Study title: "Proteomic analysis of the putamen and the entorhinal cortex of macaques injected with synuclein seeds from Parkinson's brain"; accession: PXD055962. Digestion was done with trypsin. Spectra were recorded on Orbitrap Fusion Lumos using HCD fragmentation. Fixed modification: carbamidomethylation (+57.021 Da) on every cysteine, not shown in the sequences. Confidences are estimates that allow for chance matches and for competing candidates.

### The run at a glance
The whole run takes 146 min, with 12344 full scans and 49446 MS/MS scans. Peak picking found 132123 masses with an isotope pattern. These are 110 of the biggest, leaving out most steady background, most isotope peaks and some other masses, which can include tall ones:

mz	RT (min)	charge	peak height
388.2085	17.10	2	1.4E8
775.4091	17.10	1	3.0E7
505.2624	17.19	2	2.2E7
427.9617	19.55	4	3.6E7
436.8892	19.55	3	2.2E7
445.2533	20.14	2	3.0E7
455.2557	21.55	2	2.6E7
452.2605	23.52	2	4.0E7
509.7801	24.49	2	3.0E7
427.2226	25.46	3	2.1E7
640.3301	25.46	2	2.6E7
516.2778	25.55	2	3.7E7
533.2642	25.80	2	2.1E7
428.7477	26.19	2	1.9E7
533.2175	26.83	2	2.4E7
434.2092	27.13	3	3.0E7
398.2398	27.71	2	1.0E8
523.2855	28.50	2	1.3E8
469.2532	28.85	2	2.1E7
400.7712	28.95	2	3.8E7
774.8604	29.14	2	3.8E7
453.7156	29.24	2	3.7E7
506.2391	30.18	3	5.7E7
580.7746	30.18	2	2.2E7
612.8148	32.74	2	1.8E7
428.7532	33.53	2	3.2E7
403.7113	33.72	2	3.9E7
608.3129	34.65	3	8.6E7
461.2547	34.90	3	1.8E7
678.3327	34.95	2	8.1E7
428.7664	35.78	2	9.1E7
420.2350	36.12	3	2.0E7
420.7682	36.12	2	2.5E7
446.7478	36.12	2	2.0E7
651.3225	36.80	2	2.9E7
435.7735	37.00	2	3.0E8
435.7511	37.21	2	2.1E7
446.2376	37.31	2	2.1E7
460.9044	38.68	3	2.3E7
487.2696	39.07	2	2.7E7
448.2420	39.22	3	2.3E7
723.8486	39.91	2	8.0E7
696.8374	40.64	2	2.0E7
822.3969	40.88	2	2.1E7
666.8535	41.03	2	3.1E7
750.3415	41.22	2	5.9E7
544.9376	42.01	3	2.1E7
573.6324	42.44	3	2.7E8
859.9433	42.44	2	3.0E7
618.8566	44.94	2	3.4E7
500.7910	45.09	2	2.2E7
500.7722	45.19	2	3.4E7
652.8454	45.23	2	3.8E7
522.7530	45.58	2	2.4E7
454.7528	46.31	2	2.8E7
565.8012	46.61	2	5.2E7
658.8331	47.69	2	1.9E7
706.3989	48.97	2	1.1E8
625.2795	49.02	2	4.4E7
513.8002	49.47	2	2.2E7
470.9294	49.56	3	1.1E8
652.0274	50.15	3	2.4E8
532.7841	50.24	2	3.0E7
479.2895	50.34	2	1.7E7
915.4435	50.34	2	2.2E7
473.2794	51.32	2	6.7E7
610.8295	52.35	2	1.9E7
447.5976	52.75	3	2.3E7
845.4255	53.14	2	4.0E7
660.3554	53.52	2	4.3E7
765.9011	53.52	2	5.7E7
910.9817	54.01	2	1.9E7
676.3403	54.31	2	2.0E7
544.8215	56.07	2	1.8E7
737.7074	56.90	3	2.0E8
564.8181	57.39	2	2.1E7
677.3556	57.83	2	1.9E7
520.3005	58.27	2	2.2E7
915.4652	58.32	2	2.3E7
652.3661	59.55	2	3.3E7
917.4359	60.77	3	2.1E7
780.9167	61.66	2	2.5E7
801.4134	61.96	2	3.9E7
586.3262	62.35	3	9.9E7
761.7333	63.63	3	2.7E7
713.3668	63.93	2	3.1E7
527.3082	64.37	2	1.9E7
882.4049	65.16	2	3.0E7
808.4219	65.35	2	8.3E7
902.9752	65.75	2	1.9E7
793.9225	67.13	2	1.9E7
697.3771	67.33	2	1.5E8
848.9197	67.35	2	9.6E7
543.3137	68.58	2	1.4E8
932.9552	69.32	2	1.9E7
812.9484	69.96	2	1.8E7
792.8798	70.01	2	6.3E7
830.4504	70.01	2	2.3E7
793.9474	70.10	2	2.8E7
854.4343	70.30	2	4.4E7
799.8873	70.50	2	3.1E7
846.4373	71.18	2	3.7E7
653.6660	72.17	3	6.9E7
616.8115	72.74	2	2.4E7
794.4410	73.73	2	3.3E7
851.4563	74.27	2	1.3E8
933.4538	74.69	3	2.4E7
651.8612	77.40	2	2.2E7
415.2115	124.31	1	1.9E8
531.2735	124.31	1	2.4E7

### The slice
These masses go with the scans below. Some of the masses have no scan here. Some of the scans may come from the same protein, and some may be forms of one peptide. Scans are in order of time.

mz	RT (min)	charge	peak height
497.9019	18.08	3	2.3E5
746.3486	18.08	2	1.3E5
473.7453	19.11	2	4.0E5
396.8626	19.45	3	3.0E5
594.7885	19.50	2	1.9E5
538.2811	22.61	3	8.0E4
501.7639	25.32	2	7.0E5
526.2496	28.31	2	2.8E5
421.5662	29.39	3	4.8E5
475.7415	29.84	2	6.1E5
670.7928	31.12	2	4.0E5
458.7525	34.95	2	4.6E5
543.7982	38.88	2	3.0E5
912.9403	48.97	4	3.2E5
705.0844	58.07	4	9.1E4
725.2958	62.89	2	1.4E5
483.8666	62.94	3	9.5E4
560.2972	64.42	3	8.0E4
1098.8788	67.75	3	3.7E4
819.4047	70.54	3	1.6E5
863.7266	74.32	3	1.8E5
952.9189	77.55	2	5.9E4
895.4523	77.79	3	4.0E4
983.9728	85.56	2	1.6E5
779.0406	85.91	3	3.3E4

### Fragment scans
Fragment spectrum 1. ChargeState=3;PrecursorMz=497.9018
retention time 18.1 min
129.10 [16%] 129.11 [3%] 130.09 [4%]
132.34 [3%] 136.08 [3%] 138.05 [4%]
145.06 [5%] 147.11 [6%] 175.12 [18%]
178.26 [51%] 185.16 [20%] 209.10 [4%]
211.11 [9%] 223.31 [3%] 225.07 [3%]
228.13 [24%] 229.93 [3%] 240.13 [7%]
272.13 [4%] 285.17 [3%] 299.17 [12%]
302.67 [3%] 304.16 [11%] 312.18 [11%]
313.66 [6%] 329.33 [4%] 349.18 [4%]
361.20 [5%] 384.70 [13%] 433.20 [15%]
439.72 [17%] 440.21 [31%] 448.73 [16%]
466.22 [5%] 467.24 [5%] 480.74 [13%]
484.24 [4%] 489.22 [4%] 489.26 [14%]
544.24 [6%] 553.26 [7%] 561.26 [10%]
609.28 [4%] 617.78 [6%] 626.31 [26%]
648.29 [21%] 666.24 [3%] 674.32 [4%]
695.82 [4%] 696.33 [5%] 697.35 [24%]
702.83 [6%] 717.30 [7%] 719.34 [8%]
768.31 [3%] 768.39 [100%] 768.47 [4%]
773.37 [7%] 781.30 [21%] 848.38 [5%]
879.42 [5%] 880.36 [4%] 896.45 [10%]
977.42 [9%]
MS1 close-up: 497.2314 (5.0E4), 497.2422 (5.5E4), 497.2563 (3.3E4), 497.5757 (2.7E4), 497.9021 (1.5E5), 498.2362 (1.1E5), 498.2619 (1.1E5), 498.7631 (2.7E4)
Labelled peaks: [(175.12, "y1 +R"), (304.16, "y2 +E"), (433.20, "y3 +E"), (561.26, "y4 +Q"), (648.29, "y5 +S"), (719.34, "y6 +A"), (848.38, "y7 +E"), (977.42, "y8 +E"), (489.22, "y8²⁺"), (553.26, "y9²⁺ +K"), (617.78, "y10²⁺ +E"), (674.32, "y11²⁺ +L"), (702.83, "y12²⁺ +G"), (145.06, "b2 +SG"), (773.37, "b7"), (466.22, "b9²⁺ +AS"), (544.24, "y4-NH3"), (272.13, "y4-H2O²⁺"), (240.13, "b3-H2O"), (626.31, "b6-H2O"), (313.66, "b6-H2O²⁺")]
First choice: SGLEKEEASQEER (almost certain, 99%)
Source protein: Protein bassoon (A0A096NDF4, Papio anubis)
Likely also present: VQAAHQWR/2 at m/z 498.26, with b2 228.13, b3 299.17, y2 361.20, y3 489.26, y5 697.35, y6 768.39, y7 896.45

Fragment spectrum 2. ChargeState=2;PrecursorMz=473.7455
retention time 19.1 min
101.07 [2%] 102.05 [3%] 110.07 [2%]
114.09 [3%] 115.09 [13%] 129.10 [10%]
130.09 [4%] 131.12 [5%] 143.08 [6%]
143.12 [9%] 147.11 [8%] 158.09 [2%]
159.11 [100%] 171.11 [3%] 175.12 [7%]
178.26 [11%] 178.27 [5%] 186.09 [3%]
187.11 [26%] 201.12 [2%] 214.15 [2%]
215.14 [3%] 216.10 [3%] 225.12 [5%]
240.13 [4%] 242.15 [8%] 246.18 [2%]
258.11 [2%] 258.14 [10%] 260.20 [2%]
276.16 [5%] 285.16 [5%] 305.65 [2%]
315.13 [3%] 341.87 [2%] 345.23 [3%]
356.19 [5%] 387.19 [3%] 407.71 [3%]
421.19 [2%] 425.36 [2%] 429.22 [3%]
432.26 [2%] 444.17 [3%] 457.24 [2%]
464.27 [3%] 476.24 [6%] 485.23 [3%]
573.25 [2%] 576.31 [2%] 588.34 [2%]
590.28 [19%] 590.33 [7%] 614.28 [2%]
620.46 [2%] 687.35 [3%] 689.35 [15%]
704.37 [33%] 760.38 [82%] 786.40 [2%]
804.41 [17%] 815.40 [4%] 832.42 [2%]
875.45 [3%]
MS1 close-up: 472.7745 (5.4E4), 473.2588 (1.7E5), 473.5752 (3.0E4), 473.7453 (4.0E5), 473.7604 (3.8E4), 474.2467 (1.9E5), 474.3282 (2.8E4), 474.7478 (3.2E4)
Labelled peaks: [(147.11, "y1 +K"), (276.16, "y2 +E"), (476.24, "y4 +AE"), (590.28, "y5 +N"), (689.35, "y6 +V"), (760.38, "y7 +A"), (187.11, "b2 +SV"), (258.14, "b3 +A"), (129.10, "y1-H2O"), (130.09, "y1-NH3"), (387.19, "y3-H2O"), (573.25, "y5-NH3"), (240.13, "b3-H2O"), (159.11, "a2"), (143.12, "internal VA-CO"), (158.09, "internal NA-CO"), (171.11, "internal VA"), (186.09, "internal NA"), (285.16, "internal AVN"), (315.13, "internal NAE"), (356.19, "internal AVNA"), (444.17, "internal NAEE"), (102.05, "immonium E")]
First choice: SVAVNAEEK (almost certain, 99%)
Source protein: SH3-containing GRB2-like protein 3-interacting protein 1 (SGIP1, A0A096N715, Papio anubis)

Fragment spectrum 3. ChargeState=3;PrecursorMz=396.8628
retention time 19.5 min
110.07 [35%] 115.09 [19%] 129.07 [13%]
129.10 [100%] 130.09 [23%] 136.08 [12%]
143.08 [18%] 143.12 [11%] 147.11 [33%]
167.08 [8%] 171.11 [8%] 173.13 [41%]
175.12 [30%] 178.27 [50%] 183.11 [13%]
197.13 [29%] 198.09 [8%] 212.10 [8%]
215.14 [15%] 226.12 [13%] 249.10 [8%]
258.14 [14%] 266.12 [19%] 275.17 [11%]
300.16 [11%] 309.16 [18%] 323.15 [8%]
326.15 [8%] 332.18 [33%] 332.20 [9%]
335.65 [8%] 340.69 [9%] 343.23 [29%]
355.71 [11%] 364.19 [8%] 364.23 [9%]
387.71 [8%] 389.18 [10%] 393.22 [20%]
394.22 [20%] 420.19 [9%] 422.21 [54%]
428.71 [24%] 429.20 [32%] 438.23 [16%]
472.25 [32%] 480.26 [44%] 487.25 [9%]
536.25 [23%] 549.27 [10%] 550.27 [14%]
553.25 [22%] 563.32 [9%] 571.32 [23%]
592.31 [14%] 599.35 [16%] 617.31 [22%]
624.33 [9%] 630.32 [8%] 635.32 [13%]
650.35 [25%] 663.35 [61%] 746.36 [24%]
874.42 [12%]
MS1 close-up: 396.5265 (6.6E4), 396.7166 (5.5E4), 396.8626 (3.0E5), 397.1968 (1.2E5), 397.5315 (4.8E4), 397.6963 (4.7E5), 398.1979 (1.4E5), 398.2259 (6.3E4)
Labelled peaks: [(175.12, "y1 +R"), (393.22, "y3 +AF"), (480.26, "y4 +S"), (617.31, "y5 +H"), (309.16, "y5²⁺"), (746.36, "y6 +E"), (874.42, "y7 +Q"), (487.25, "y8²⁺ +V"), (300.16, "y5-H2O²⁺"), (428.71, "y7-H2O²⁺"), (429.20, "y7-NH3²⁺"), (198.09, "b2-H2O"), (110.07, "immonium H")]
First choice: NTVQEHSAFR (almost certain, 99%)
Source protein: Glutamate receptor (GRIA3, A0A2I3LKW6, Papio anubis)

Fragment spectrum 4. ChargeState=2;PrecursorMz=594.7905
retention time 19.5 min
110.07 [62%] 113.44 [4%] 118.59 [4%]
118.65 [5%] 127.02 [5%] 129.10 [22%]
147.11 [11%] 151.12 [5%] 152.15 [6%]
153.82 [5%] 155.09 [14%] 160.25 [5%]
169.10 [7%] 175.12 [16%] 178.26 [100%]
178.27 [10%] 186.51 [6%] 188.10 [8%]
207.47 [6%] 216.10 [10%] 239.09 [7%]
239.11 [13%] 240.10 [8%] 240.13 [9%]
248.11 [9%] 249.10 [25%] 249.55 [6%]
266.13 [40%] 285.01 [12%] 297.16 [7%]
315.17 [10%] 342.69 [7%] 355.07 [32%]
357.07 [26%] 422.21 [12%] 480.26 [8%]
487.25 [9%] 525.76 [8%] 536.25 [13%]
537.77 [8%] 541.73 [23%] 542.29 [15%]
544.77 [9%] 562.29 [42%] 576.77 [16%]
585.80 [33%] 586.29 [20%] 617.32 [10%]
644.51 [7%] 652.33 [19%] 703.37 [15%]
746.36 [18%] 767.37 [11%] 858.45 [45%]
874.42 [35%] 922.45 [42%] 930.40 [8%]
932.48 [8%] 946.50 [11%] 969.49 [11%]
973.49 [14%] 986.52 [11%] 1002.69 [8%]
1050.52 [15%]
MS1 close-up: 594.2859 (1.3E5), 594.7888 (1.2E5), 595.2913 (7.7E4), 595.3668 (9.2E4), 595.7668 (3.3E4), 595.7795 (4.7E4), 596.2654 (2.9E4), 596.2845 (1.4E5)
Same neutral mass as scan 3, in a different charge state and at about the same time. Recurring here: that scan's y1, y4, y5, y6, y7 and y8²⁺.
Labelled peaks: [(175.12, "y1 +R"), (480.26, "y4 +SAF"), (617.32, "y5 +H"), (746.36, "y6 +E"), (874.42, "y7 +Q"), (973.49, "y8 +V"), (487.25, "y8²⁺"), (537.77, "y9²⁺ +T"), (216.10, "b2 +NT"), (315.17, "b3 +V"), (297.16, "b3-H2O"), (188.10, "a2"), (586.29, "precursor-NH3²⁺"), (110.07, "immonium H")]
First choice: NTVQEHSAFR (almost certain, 99%)
Source protein: Glutamate receptor (GRIA3, A0A2I3LKW6, Papio anubis)

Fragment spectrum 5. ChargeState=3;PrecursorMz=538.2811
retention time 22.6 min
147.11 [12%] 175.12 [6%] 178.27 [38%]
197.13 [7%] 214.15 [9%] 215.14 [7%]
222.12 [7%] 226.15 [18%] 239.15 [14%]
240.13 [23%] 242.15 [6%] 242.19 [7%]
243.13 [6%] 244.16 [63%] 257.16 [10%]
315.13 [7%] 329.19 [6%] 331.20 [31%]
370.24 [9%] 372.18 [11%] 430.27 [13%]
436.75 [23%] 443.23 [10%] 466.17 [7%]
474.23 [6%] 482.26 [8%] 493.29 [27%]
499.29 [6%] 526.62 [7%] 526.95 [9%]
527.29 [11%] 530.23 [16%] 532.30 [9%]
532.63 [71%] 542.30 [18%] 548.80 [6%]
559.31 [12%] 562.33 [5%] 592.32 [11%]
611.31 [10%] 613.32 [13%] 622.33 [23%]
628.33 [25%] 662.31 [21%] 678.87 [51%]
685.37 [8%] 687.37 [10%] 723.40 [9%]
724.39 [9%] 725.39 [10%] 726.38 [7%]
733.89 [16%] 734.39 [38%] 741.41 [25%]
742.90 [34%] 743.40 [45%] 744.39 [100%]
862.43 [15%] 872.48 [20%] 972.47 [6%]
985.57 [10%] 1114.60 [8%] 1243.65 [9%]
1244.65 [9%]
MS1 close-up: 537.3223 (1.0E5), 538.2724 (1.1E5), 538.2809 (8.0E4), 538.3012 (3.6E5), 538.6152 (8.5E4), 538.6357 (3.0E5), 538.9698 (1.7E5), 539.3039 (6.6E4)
Labelled peaks: [(175.12, "y1 +R"), (329.19, "y3 +PG"), (443.23, "y4 +N"), (222.12, "y4²⁺"), (542.30, "y5 +V"), (972.47, "b9")]
First choice: KGKDVEEDAVVNPGR (highly likely, 90%)
Source protein: Receptor-type tyrosine-protein phosphatase zeta (PTPRZ1, A0A096MQ68, Papio anubis)
Likely also present: KQIEELKGQEVSPK/3 at m/z 538.30, with y1 147.11, y2 244.16, b2 257.16, y3 331.20, b3 370.24, y4 430.27, b4 499.29, y5 559.31, b5 628.33, y6 687.37, b6 741.41, y7 744.39, y8 872.48, y9 985.57, y10 1114.60, y11 1243.65

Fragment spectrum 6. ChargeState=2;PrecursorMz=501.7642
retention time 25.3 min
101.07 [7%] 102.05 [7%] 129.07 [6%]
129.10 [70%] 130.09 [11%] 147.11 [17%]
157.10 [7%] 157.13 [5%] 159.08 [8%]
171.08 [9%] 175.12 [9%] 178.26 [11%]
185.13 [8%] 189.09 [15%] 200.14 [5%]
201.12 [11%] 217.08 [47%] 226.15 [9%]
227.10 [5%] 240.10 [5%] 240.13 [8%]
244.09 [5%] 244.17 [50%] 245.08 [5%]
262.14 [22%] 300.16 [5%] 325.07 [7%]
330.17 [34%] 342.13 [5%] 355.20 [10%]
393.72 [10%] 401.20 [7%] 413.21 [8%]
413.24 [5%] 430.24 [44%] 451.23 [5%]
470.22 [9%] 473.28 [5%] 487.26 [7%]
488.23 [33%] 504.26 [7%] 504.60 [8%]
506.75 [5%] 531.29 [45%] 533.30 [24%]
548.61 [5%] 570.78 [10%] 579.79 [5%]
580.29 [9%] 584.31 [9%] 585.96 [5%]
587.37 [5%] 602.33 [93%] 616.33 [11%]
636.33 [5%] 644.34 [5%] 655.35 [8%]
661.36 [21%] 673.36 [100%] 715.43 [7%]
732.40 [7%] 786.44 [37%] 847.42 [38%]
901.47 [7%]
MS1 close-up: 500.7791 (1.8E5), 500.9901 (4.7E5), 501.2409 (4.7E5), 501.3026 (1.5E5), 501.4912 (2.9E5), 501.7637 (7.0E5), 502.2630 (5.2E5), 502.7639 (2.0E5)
Labelled peaks: [(175.12, "y1 +R"), (430.24, "y4 +PAS"), (531.29, "y5 +T"), (602.33, "y6 +A"), (673.36, "y7 +A"), (786.44, "y8 +L"), (901.47, "y9 +D"), (217.08, "b2 +TD"), (330.17, "b3 +L"), (401.20, "b4 +A"), (413.21, "y4-NH3"), (584.31, "y6-H2O"), (655.35, "y7-H2O"), (189.09, "a2"), (157.13, "internal LA-CO"), (159.08, "internal AS"), (185.13, "internal LA"), (300.16, "internal DLA")]
First choice: TDLAATPASR (almost certain, 99%)
Source protein: Isovaleryl-CoA dehydrogenase, mitochondrial (IVD, A0A096NTG2, Papio anubis)
Likely also present: GVDAQGTLSR/2 at m/z 502.26, with b2 157.10, y5 533.30, y6 661.36, y7 732.40, y8 847.42

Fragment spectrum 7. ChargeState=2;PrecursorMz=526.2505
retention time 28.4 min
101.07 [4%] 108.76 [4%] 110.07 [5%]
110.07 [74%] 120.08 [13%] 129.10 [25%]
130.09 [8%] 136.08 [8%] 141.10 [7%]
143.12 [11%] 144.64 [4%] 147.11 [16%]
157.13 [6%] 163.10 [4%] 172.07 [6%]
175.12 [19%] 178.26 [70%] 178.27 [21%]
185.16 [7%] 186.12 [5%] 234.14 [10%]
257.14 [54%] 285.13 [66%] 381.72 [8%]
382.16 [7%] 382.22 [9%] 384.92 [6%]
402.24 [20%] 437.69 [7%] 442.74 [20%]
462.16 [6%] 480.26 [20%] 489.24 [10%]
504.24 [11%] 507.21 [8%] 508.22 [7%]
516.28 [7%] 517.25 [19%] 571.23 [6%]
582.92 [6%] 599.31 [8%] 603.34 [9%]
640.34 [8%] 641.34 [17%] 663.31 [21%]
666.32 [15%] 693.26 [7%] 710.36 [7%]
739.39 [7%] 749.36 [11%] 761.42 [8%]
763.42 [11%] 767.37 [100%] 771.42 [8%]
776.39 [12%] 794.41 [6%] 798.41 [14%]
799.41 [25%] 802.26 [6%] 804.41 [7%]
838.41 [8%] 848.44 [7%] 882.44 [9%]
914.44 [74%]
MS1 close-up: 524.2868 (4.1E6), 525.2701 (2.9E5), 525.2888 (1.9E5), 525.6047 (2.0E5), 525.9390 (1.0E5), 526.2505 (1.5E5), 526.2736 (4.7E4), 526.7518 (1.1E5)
Labelled peaks: [(175.12, "y1 +R"), (480.26, "y4 +SAF"), (666.32, "y6 +AD"), (767.37, "y7 +T"), (914.44, "y8 +F"), (285.13, "b2 +HF"), (749.36, "y7-H2O"), (257.14, "a2"), (517.25, "precursor-H2O²⁺"), (110.07, "immonium H"), (120.08, "immonium F")]
First choice: HFTADSAFR (almost certain, 99%)
Source protein: Protein bassoon (A0A096NDF4, Papio anubis)

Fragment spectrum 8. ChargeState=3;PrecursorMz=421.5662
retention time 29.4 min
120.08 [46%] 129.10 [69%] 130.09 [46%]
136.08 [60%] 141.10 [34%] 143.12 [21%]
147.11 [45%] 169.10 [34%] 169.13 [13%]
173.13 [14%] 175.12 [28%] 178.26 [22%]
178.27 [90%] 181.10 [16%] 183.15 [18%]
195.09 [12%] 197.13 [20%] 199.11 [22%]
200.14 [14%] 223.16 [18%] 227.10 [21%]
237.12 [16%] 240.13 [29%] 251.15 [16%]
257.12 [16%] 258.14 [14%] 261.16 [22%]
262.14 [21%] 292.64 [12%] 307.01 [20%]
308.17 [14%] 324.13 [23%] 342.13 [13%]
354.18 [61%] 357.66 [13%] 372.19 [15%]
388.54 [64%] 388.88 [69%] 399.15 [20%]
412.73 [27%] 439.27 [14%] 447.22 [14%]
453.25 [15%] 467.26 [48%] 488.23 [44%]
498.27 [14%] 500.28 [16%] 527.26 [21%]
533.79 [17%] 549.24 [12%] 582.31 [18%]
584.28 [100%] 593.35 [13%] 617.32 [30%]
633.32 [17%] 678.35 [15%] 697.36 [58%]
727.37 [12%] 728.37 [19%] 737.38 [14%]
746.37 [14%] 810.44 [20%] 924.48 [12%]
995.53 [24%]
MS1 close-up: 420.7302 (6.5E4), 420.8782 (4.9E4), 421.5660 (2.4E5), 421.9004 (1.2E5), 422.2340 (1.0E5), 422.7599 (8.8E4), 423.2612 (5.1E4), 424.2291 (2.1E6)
Labelled peaks: [(147.11, "y1 +K"), (261.16, "y2 +N"), (527.26, "y4 +HE"), (584.28, "y5 +G"), (292.64, "y5²⁺"), (697.36, "y6 +L"), (810.44, "y7 +I"), (924.48, "y8 +N"), (995.53, "y9 +A"), (498.27, "y9²⁺"), (533.79, "y10²⁺ +A"), (582.31, "y11²⁺ +P"), (388.54, "y11³⁺"), (197.13, "b2 +VP"), (453.25, "b5 +AAN"), (129.10, "y1-H2O"), (130.09, "y1-NH3"), (372.19, "y3-H2O"), (169.13, "a2"), (240.13, "internal PAA"), (257.12, "internal AAN"), (308.17, "internal LGH"), (324.13, "internal GHE"), (354.18, "internal PAAN"), (467.26, "internal PAANI"), (388.88, "y11³⁺ iso1")]
First choice: VPAANILGHENK (almost certain, 99%)
Source protein: Isovaleryl-CoA dehydrogenase, mitochondrial (IVD, A0A096NTG2, Papio anubis)

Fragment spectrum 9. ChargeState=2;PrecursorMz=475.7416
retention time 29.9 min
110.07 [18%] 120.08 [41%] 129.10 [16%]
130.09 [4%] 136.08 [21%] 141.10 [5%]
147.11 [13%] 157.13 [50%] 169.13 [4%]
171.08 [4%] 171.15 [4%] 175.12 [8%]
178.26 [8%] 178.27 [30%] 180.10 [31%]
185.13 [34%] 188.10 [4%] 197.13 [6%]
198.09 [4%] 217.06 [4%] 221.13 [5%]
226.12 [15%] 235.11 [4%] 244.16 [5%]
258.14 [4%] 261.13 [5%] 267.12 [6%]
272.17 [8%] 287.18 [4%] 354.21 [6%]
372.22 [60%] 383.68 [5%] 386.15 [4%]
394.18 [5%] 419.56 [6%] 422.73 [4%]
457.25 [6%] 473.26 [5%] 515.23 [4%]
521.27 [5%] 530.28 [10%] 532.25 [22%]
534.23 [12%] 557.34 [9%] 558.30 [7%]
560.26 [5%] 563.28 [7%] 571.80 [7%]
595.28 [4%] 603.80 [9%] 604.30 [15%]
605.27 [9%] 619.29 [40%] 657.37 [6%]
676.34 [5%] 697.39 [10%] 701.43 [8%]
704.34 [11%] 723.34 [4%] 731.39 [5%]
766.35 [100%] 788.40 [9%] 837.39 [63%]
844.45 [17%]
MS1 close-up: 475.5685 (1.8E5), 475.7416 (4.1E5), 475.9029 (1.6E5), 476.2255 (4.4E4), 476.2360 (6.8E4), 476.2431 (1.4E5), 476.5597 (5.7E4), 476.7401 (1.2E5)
Labelled peaks: [(147.11, "y1 +K"), (372.22, "y3 +PQ"), (532.25, "y4 +C"), (619.29, "y5 +S"), (766.35, "y6 +F"), (383.68, "y6²⁺"), (837.39, "y7 +A"), (185.13, "b2 +IA"), (129.10, "y1-H2O"), (130.09, "y1-NH3"), (258.14, "y2-NH3"), (354.21, "y3-H2O"), (515.23, "y4-NH3"), (157.13, "a2"), (226.12, "internal PQ"), (235.11, "internal FS"), (386.15, "internal CPQ"), (120.08, "immonium F")]
First choice: IAFSCPQK (almost certain, 99%)
Source protein: Glyoxalase domain-containing protein 4 (GLOD4, A0A2I3MNV4, Papio anubis)

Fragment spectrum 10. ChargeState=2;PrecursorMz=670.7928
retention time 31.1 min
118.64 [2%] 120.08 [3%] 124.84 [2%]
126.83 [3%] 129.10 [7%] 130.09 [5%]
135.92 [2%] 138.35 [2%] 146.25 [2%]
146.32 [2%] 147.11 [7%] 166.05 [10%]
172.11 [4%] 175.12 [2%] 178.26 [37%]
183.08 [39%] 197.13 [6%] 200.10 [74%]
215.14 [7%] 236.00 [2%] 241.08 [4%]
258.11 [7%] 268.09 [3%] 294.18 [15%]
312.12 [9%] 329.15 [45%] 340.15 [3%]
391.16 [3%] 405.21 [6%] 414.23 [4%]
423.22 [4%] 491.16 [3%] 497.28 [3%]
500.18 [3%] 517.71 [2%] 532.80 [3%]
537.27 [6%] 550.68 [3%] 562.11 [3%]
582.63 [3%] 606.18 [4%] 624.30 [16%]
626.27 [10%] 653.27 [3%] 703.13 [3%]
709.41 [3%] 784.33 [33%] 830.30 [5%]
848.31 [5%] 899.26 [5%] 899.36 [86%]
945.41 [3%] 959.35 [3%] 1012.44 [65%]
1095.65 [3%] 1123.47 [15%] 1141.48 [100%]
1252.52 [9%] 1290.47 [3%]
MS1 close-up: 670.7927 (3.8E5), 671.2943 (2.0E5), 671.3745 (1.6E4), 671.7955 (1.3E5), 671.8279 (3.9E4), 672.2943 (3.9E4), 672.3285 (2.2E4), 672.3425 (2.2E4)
Labelled peaks: [(147.11, "y1 +K"), (294.18, "y2 +F"), (423.22, "y3 +E"), (537.27, "y4 +N"), (624.30, "y5 +S"), (784.33, "y6 +C"), (899.36, "y7 +D"), (1012.44, "y8 +I"), (1141.48, "y9 +E"), (200.10, "b2 +AQ"), (329.15, "b3 +E"), (129.10, "y1-H2O"), (130.09, "y1-NH3"), (405.21, "y3-H2O"), (1123.47, "y9-H2O"), (1252.52, "y10-NH3"), (626.27, "y10-H2O²⁺"), (183.08, "b2-NH3"), (312.12, "b3-NH3"), (172.11, "a2"), (258.11, "internal QE"), (391.16, "internal NEF"), (491.16, "internal CSNE"), (120.08, "immonium F")]
First choice: AQEIDCSNEFK (almost certain, 99%)
Source protein: Isovaleryl-CoA dehydrogenase, mitochondrial (IVD, A0A096NTG2, Papio anubis)

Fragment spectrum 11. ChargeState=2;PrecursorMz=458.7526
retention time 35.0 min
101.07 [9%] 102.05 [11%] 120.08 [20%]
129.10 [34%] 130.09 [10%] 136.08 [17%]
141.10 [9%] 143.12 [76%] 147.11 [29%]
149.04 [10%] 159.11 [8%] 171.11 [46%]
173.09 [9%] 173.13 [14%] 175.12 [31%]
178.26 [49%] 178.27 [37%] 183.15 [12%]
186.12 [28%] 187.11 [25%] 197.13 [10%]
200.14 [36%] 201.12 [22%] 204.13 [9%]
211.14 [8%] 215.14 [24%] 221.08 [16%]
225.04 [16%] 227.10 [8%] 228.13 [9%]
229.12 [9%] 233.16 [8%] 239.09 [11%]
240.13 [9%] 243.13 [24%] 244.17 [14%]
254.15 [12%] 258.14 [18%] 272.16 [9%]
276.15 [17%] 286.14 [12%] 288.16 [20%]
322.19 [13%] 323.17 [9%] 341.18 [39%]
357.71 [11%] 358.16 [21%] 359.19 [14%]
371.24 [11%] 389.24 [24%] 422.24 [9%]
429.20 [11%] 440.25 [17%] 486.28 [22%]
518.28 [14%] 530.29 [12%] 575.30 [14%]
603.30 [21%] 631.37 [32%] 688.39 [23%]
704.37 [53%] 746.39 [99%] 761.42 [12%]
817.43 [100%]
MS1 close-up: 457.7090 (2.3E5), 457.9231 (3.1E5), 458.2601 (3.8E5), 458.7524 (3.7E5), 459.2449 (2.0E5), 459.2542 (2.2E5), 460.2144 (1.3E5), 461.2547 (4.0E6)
Labelled peaks: [(147.11, "y1 +K"), (276.15, "y2 +E"), (389.24, "y3 +L"), (518.28, "y4 +E"), (631.37, "y5 +L"), (746.39, "y6 +D"), (817.43, "y7 +A"), (171.11, "b2 +VA"), (286.14, "b3 +D"), (129.10, "y1-H2O"), (130.09, "y1-NH3"), (143.12, "a2"), (258.14, "a3"), (358.16, "internal DLE"), (429.20, "internal ADLE"), (102.05, "immonium E")]
First choice: VADLELEK (almost certain, 99%)
Source protein: Calcium/calmodulin-dependent protein kinase type IV (CAMK4, A0A096N9Y8, Papio anubis)

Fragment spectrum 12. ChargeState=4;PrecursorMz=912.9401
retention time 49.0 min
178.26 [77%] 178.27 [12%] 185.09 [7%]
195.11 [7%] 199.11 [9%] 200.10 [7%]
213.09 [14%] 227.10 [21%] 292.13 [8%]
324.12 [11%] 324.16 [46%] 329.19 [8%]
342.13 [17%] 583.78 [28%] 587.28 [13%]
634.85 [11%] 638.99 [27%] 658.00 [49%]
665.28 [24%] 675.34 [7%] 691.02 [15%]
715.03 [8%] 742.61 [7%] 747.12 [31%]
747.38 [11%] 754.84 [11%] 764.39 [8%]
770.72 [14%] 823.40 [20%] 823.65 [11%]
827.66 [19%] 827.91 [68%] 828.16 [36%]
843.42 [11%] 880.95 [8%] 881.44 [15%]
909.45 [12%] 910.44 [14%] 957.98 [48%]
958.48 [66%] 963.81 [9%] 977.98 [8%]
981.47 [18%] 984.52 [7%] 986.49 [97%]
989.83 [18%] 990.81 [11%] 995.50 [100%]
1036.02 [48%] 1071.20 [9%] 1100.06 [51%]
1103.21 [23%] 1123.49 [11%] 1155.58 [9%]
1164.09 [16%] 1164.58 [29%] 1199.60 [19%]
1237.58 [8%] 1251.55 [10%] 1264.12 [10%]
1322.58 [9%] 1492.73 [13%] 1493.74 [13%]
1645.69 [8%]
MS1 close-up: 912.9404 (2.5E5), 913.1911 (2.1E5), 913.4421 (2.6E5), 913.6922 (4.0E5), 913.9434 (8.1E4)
Labelled peaks: [(329.19, "y3 +PGR"), (984.52, "y9"), (634.85, "y11²⁺ +QR"), (880.95, "y15²⁺"), (909.45, "y16²⁺ +G"), (957.98, "y17²⁺ +P"), (638.99, "y17³⁺"), (986.49, "y18²⁺ +G"), (658.00, "y18³⁺"), (1036.02, "y19²⁺ +V"), (691.02, "y19³⁺"), (1100.06, "y21²⁺ +GA"), (1164.09, "y22²⁺ +Q"), (1199.60, "y23²⁺ +A"), (1492.73, "y28²⁺"), (995.50, "y28³⁺"), (1103.21, "y31³⁺ +PPE"), (827.66, "y31⁴⁺"), (213.09, "b2 +DP"), (342.13, "b3 +E"), (665.28, "b6 +PPE"), (1123.49, "b10"), (1251.55, "b11 +Q"), (1322.58, "b12 +A"), (823.40, "y14-H2O²⁺"), (977.98, "y18-NH3²⁺"), (1155.58, "y22-NH3²⁺"), (324.12, "b3-H2O"), (185.09, "a2"), (195.11, "internal PP"), (199.11, "internal PT"), (200.10, "internal QA"), (227.10, "internal PE"), (292.13, "internal YQ"), (324.16, "internal PEP"), (587.28, "internal PPTYQ"), (827.91, "y31⁴⁺ iso1"), (828.16, "y31⁴⁺ iso2"), (881.44, "y15²⁺ iso1"), (958.48, "y17²⁺ iso1"), (1164.58, "y22²⁺ iso1")]
First choice: DPEPPEPPTYQAQGAVGPGPHEEQRPYPQGLPGR (highly likely, 90%)
Source protein: Protein bassoon (A0A096NDF4, Papio anubis)

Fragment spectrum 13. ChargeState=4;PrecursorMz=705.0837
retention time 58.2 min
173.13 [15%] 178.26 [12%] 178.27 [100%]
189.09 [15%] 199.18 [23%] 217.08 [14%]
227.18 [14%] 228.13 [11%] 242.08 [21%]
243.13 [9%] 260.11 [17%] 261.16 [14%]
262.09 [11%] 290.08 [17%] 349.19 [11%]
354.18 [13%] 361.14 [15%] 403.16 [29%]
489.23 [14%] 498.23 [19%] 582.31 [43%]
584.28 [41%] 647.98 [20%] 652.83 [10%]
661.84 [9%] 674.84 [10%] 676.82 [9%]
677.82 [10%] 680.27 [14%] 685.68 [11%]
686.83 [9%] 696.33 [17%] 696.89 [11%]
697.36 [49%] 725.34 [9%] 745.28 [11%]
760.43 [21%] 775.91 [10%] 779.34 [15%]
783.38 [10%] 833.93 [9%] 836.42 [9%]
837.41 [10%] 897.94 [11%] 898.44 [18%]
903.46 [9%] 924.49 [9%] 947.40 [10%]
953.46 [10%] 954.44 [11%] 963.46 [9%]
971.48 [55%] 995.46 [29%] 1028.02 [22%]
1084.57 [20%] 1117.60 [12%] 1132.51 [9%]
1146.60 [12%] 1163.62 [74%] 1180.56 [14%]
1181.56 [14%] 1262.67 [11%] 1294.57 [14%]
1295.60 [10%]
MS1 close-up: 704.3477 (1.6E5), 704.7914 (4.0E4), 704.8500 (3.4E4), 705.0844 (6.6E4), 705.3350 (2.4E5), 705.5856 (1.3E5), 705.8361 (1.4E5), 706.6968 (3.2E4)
Relative to scan 8, the neutral mass is about 1554.63 Da heavier. Shared peaks include scan 8's y2, y5, y6, y8 and y11²⁺.
Labelled peaks: [(261.16, "y2 +NK"), (584.28, "y5 +GHE"), (697.36, "y6 +L"), (349.19, "y6²⁺"), (924.49, "y8 +NI"), (1163.62, "y11 +PAA"), (582.31, "y11²⁺"), (1262.67, "y12 +V"), (775.91, "y14²⁺ +CK"), (897.94, "y16²⁺ +ED"), (971.48, "y17²⁺ +F"), (647.98, "y17³⁺"), (1028.02, "y18²⁺ +I"), (685.68, "y18³⁺"), (1084.57, "y19²⁺ +L"), (361.14, "b4"), (1146.60, "y11-NH3"), (242.08, "b3-H2O"), (745.28, "b7-H2O"), (189.09, "internal DT-CO"), (199.18, "internal LI-CO"), (217.08, "internal DT"), (227.18, "internal LI"), (228.13, "internal NI"), (243.13, "internal EL"), (262.09, "internal TC"), (290.08, "internal CE"), (354.18, "internal PAAN"), (403.16, "internal CEL"), (898.44, "y16²⁺ iso1")]
First choice: GSDTCELIFEDCKVPAANILGHENK (almost certain, 99%)
Source protein: Isovaleryl-CoA dehydrogenase, mitochondrial (IVD, A0A096NTG2, Papio anubis)

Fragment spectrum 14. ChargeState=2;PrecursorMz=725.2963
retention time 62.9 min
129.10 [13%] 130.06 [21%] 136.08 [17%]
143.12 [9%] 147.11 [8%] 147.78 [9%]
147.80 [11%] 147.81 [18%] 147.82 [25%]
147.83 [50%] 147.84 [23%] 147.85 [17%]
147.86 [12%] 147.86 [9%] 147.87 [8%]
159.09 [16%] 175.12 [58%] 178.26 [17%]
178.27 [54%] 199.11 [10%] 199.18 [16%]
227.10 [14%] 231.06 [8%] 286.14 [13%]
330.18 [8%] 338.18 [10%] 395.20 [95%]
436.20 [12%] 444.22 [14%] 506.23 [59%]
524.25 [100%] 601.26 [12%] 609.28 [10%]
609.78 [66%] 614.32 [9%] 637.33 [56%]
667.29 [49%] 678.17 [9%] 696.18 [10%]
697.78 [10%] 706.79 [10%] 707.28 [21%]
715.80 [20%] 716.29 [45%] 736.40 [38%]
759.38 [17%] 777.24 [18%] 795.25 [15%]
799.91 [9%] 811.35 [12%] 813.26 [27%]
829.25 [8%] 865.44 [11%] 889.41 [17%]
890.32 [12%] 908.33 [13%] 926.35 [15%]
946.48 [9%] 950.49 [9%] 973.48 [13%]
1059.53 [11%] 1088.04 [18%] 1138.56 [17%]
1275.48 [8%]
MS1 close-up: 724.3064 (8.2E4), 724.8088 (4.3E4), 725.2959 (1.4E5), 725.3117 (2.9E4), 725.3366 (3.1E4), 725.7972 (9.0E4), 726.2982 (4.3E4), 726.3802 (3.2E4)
Labelled peaks: [(175.12, "y1 +R"), (338.18, "y2 +Y"), (395.20, "y3 +G"), (524.25, "y4 +E"), (637.33, "y5 +I"), (736.40, "y6 +V"), (865.44, "y7 +E"), (1138.56, "y9 +SW"), (813.26, "b7"), (926.35, "b8 +I"), (1275.48, "b11 +EGY"), (506.23, "y4-H2O"), (696.18, "b6-H2O"), (795.25, "b7-H2O"), (908.33, "b8-H2O"), (716.29, "precursor-H2O²⁺"), (136.08, "immonium Y"), (159.09, "immonium W")]
First choice: DDGSWEVIEGYR plus an aluminium ion in place of three protons (+23.958 Da), site not determined (highly likely, 90%)
Source protein: Glutamate dehydrogenase 1, mitochondrial (GLUD1, A0A8I5N529, Papio anubis)

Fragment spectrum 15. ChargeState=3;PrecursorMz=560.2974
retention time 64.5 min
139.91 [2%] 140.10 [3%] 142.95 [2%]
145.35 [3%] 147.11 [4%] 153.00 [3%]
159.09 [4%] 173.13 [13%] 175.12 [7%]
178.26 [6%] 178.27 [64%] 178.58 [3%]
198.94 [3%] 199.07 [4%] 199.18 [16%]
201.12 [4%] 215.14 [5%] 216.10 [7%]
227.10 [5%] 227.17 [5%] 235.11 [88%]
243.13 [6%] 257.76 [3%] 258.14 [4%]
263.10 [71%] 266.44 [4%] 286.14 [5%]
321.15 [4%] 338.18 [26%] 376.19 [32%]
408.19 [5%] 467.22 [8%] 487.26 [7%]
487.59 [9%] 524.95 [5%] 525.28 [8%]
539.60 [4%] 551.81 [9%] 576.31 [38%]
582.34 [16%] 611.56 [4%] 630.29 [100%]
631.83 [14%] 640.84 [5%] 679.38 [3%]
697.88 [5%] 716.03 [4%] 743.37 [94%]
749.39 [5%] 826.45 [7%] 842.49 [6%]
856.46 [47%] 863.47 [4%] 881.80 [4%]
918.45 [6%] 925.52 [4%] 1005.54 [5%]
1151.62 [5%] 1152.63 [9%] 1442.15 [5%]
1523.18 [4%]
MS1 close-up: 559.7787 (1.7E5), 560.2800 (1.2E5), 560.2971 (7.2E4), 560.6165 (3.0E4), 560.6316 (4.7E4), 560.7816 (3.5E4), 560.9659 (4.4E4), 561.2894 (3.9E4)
Labelled peaks: [(147.11, "y1 +K"), (679.38, "y6"), (826.45, "y7 +F"), (925.52, "y8 +V"), (1151.62, "y10 +PE"), (576.31, "y10²⁺"), (640.84, "y11²⁺ +E"), (286.14, "b3 +DGL"), (201.12, "y2-NH3"), (631.83, "y11-H2O²⁺"), (258.14, "a3")]
First choice: DGLLEPEVFHLNPAK (highly likely, 90%)
Source protein: Carnitine O-palmitoyltransferase 2, mitochondrial (CPT2, A0A096NY67, Papio anubis)
Likely also present: DFLIYEYR/2 at m/z 559.78, with y1 175.12, b2 263.10, y2 338.18, b3 376.19, y3 467.22, y4 630.29, y5 743.37, y6 856.46

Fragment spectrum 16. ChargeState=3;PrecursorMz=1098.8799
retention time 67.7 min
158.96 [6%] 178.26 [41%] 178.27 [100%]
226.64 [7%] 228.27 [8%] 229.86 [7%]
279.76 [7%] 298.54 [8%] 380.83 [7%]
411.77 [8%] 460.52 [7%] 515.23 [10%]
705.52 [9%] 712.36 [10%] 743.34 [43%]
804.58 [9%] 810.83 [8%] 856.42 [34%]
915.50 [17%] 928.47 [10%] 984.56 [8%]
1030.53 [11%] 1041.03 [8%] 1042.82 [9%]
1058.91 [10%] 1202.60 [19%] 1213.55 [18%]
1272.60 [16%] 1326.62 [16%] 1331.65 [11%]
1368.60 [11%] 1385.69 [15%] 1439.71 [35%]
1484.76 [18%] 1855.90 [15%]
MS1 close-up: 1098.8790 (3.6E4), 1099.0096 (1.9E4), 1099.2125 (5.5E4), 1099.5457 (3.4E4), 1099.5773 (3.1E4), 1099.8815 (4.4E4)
Labelled peaks: [(915.50, "y10"), (1030.53, "y11 +D"), (1202.60, "y13 +AT"), (1331.65, "y14 +E"), (1855.90, "y20"), (928.47, "y20²⁺"), (1213.55, "b11"), (1326.62, "b12 +L"), (1439.71, "b13 +L"), (1385.69, "y15-NH3")]
First choice: LPHNATTGYEELLPEGGLAEATDGSGALQGGLR (about even, 60%)
Source protein: Protein bassoon (A0A096NDF4, Papio anubis), if the peptide is right

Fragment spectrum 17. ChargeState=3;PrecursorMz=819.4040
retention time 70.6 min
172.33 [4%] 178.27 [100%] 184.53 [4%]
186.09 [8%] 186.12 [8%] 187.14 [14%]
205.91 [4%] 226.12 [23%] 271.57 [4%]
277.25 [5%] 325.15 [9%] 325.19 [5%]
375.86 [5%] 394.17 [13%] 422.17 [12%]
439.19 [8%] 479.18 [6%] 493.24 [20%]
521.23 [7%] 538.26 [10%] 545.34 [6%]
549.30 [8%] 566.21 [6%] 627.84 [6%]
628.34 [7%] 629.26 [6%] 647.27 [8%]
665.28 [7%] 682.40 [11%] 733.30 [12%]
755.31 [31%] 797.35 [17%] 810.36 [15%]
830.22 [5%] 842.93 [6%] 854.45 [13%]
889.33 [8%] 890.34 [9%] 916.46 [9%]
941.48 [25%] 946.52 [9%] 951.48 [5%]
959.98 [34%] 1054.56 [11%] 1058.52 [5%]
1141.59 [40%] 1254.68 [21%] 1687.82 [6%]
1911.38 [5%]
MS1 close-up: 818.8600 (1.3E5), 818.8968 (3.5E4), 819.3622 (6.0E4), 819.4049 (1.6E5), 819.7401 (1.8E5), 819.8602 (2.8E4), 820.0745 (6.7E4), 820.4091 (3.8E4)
Labelled peaks: [(545.34, "y5"), (682.40, "y6 +H"), (854.45, "y8 +GD"), (941.48, "y9 +S"), (1054.56, "y10 +L"), (1141.59, "y11 +S"), (1254.68, "y12 +I"), (627.84, "y12²⁺"), (842.93, "y16²⁺"), (916.46, "y17²⁺ +F"), (959.98, "y18²⁺ +S"), (325.15, "b4"), (439.19, "b5 +N"), (538.26, "b6 +V"), (422.17, "b5-NH3"), (521.23, "b6-NH3"), (226.12, "a3"), (186.09, "internal AN"), (479.18, "internal SFED"), (628.34, "y12²⁺ iso1")]
First choice: D(-h2o)GVANVSFEDSVISLSGDHSIIGR (highly likely, 85%)
Source protein: Superoxide dismutase [Cu-Zn] (SOD1, A0A096NQK0, Papio anubis)

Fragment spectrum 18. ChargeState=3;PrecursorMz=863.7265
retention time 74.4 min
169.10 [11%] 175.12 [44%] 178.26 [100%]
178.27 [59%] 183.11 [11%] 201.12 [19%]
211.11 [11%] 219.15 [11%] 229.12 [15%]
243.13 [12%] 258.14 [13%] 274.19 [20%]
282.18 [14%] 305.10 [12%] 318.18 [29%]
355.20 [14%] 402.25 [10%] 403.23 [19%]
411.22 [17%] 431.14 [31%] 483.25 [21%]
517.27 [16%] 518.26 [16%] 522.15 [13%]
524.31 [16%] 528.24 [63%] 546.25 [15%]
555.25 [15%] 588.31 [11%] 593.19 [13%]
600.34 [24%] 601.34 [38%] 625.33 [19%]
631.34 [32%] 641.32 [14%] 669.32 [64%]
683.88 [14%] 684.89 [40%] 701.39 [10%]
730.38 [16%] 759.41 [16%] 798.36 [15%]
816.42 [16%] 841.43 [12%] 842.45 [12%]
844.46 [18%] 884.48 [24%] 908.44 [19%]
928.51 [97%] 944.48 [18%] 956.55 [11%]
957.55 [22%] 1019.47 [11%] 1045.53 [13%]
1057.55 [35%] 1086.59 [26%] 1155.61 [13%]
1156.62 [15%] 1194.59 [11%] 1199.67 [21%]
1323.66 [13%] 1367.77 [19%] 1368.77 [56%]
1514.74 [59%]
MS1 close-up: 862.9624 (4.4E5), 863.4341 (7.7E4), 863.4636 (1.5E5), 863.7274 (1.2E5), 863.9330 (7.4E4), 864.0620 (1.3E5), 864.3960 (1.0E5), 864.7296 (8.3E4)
Labelled peaks: [(175.12, "y1 +R"), (274.19, "y2 +V"), (402.25, "y3 +Q"), (517.27, "y4 +D"), (588.31, "y5 +A"), (701.39, "y6 +I"), (816.42, "y7 +D"), (944.48, "y8 +Q"), (1045.53, "y9 +T"), (1514.74, "y14"), (305.10, "b2 +(ac)-MM"), (522.15, "b4 +CG"), (593.19, "b5 +A")]
First choice: (ac)-MMCGAPSAVQPATAETQDIADQVR (almost certain, 99%)
Source protein: Cystatin-B (A0A096NIL5, Papio anubis)

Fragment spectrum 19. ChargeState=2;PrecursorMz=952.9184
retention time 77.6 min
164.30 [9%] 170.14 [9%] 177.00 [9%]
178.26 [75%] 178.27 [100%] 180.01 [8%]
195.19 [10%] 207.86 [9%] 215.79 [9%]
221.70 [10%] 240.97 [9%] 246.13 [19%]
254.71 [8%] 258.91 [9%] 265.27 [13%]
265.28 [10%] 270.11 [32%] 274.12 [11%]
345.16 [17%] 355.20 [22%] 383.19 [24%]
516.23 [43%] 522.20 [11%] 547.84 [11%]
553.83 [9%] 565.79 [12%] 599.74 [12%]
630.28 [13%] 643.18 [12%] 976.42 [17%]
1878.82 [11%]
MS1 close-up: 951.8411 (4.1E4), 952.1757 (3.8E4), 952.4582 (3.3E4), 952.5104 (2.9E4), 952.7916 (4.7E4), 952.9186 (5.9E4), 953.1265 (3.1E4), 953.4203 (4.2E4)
Labelled peaks: [(516.23, "y5"), (274.12, "b2 +CI"), (345.16, "b3 +A"), (246.13, "a2"), (270.11, "internal PDG"), (383.19, "internal PDGI")]
First choice: CIAVGESDGSIWNPDGID (highly likely, 90%)
Source protein: Glutamate dehydrogenase 1, mitochondrial (GLUD1, A0A8I5N529, Papio anubis)

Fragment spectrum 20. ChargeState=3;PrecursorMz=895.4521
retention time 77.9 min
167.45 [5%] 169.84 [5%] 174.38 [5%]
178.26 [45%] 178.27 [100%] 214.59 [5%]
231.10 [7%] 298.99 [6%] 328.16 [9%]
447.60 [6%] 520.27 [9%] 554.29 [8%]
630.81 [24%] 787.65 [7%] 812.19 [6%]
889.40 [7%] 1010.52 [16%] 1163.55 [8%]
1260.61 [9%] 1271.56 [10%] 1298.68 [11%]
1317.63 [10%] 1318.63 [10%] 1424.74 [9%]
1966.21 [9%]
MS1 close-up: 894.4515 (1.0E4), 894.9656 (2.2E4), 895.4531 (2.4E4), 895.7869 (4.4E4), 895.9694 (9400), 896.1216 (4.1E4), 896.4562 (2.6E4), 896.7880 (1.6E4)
Labelled peaks: [(1163.55, "y10"), (1260.61, "y11 +P"), (630.81, "y11²⁺"), (1317.63, "y12 +G"), (1010.52, "b10"), (554.29, "b11²⁺ +P"), (1424.74, "b14 +LFG"), (1318.63, "y12 iso1")]
First choice: KPPDDTTALAPLFGPPLESAFDEQK (about even, 60%)
Source protein: SH3-containing GRB2-like protein 3-interacting protein 1 (SGIP1, A0A096N715, Papio anubis), if the peptide is right

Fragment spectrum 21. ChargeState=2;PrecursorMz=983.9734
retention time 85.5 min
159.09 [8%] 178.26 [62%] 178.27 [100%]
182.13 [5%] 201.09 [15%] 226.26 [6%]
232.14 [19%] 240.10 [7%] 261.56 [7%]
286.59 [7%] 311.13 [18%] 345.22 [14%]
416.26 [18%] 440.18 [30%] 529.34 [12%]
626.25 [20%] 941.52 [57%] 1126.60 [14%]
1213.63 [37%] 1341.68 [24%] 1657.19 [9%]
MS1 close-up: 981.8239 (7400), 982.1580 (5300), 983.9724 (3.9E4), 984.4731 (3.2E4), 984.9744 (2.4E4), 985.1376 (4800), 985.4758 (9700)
Labelled peaks: [(232.14, "y2 +GR"), (345.22, "y3 +L"), (416.26, "y4 +A"), (529.34, "y5 +L"), (941.52, "y8 +PWE"), (1126.60, "y10 +GQ"), (1213.63, "y11 +S"), (1341.68, "y12 +Q"), (240.10, "b2 +(pyro)-QQ"), (311.13, "b3 +A"), (440.18, "b4 +E"), (626.25, "b5 +W"), (201.09, "internal AE"), (159.09, "immonium W")]
First choice: (pyro)-QQAEWQSGQPWELALGR (almost certain, 99%)
Source protein: Apolipoprotein E (APOE, P05770, Papio anubis)

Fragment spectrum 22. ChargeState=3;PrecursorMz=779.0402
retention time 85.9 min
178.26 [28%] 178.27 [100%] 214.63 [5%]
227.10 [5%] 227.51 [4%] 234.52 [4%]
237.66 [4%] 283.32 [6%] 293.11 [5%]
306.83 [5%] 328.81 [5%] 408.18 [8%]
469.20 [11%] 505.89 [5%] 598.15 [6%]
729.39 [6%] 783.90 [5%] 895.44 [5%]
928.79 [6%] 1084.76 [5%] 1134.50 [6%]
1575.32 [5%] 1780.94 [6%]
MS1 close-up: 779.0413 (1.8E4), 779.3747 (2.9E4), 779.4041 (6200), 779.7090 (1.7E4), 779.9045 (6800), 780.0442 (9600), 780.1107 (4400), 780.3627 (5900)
Labelled peaks: [(408.18, "y3 +PEY"), (1134.50, "b12"), (293.11, "y2-H2O")]
First choice: EGQGSSAVGFDVPQQDVILPEY (about even, 60%)
Source protein: Calcium/calmodulin-dependent protein kinase type IV (CAMK4, A0A096N9Y8, Papio anubis), if the peptide is right

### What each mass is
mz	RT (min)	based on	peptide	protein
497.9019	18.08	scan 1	SGLEKEEASQEER	Protein bassoon (A0A096NDF4)
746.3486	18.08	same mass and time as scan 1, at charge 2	SGLEKEEASQEER	Protein bassoon (A0A096NDF4)
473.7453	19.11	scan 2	SVAVNAEEK	SGIP1
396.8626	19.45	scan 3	NTVQEHSAFR	GRIA3
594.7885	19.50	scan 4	NTVQEHSAFR	GRIA3
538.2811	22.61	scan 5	KGKDVEEDAVVNPGR	PTPRZ1
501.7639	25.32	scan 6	TDLAATPASR	IVD
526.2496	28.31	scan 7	HFTADSAFR	Protein bassoon (A0A096NDF4)
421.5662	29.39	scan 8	VPAANILGHENK	IVD
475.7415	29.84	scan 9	IAFSCPQK	GLOD4
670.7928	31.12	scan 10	AQEIDCSNEFK	IVD
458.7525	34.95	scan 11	VADLELEK	CAMK4
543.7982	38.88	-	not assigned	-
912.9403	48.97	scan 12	DPEPPEPPTYQAQGAVGPGPHEEQRPYPQGLPGR	Protein bassoon (A0A096NDF4)
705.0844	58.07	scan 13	GSDTCELIFEDCKVPAANILGHENK	IVD
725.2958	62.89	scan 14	DDGSWEVIEGYR, carrying an aluminium ion in place of three protons (+23.958 Da) at an undetermined site	GLUD1
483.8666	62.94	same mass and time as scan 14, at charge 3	DDGSWEVIEGYR, carrying an aluminium ion in place of three protons (+23.958 Da) at an undetermined site	GLUD1
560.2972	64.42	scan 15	DGLLEPEVFHLNPAK	CPT2
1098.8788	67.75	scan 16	LPHNATTGYEELLPEGGLAEATDGSGALQGGLR (uncertain)	Protein bassoon (A0A096NDF4), if the peptide is right
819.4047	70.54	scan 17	D(-h2o)GVANVSFEDSVISLSGDHSIIGR	SOD1
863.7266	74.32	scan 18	(ac)-MMCGAPSAVQPATAETQDIADQVR	Cystatin-B (A0A096NIL5)
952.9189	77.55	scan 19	CIAVGESDGSIWNPDGID	GLUD1
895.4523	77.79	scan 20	KPPDDTTALAPLFGPPLESAFDEQK (uncertain)	SGIP1, if the peptide is right
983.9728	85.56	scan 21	(pyro)-QQAEWQSGQPWELALGR	APOE
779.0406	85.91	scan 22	EGQGSSAVGFDVPQQDVILPEY (uncertain)	CAMK4, if the peptide is right

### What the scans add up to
- Scans 1, 7 and 12: 3 peptides of Protein bassoon (A0A096NDF4, Papio anubis). These scans cover residues 1299-1332, 1705-1717 and 2180-2188 of its 2248 residues. Scan 16 may belong here too.
- Scans 6, 8, 10 and 13: 4 peptides of Isovaleryl-CoA dehydrogenase, mitochondrial (IVD, A0A096NTG2, Papio anubis). These scans cover residues 68-78, 214-223 and 250-274 of its 426 residues.
- Scans 14 and 19: 2 peptides of Glutamate dehydrogenase 1, mitochondrial (GLUD1, A0A8I5N529, Papio anubis). These scans cover residues 125-136 and 327-344 of its 558 residues.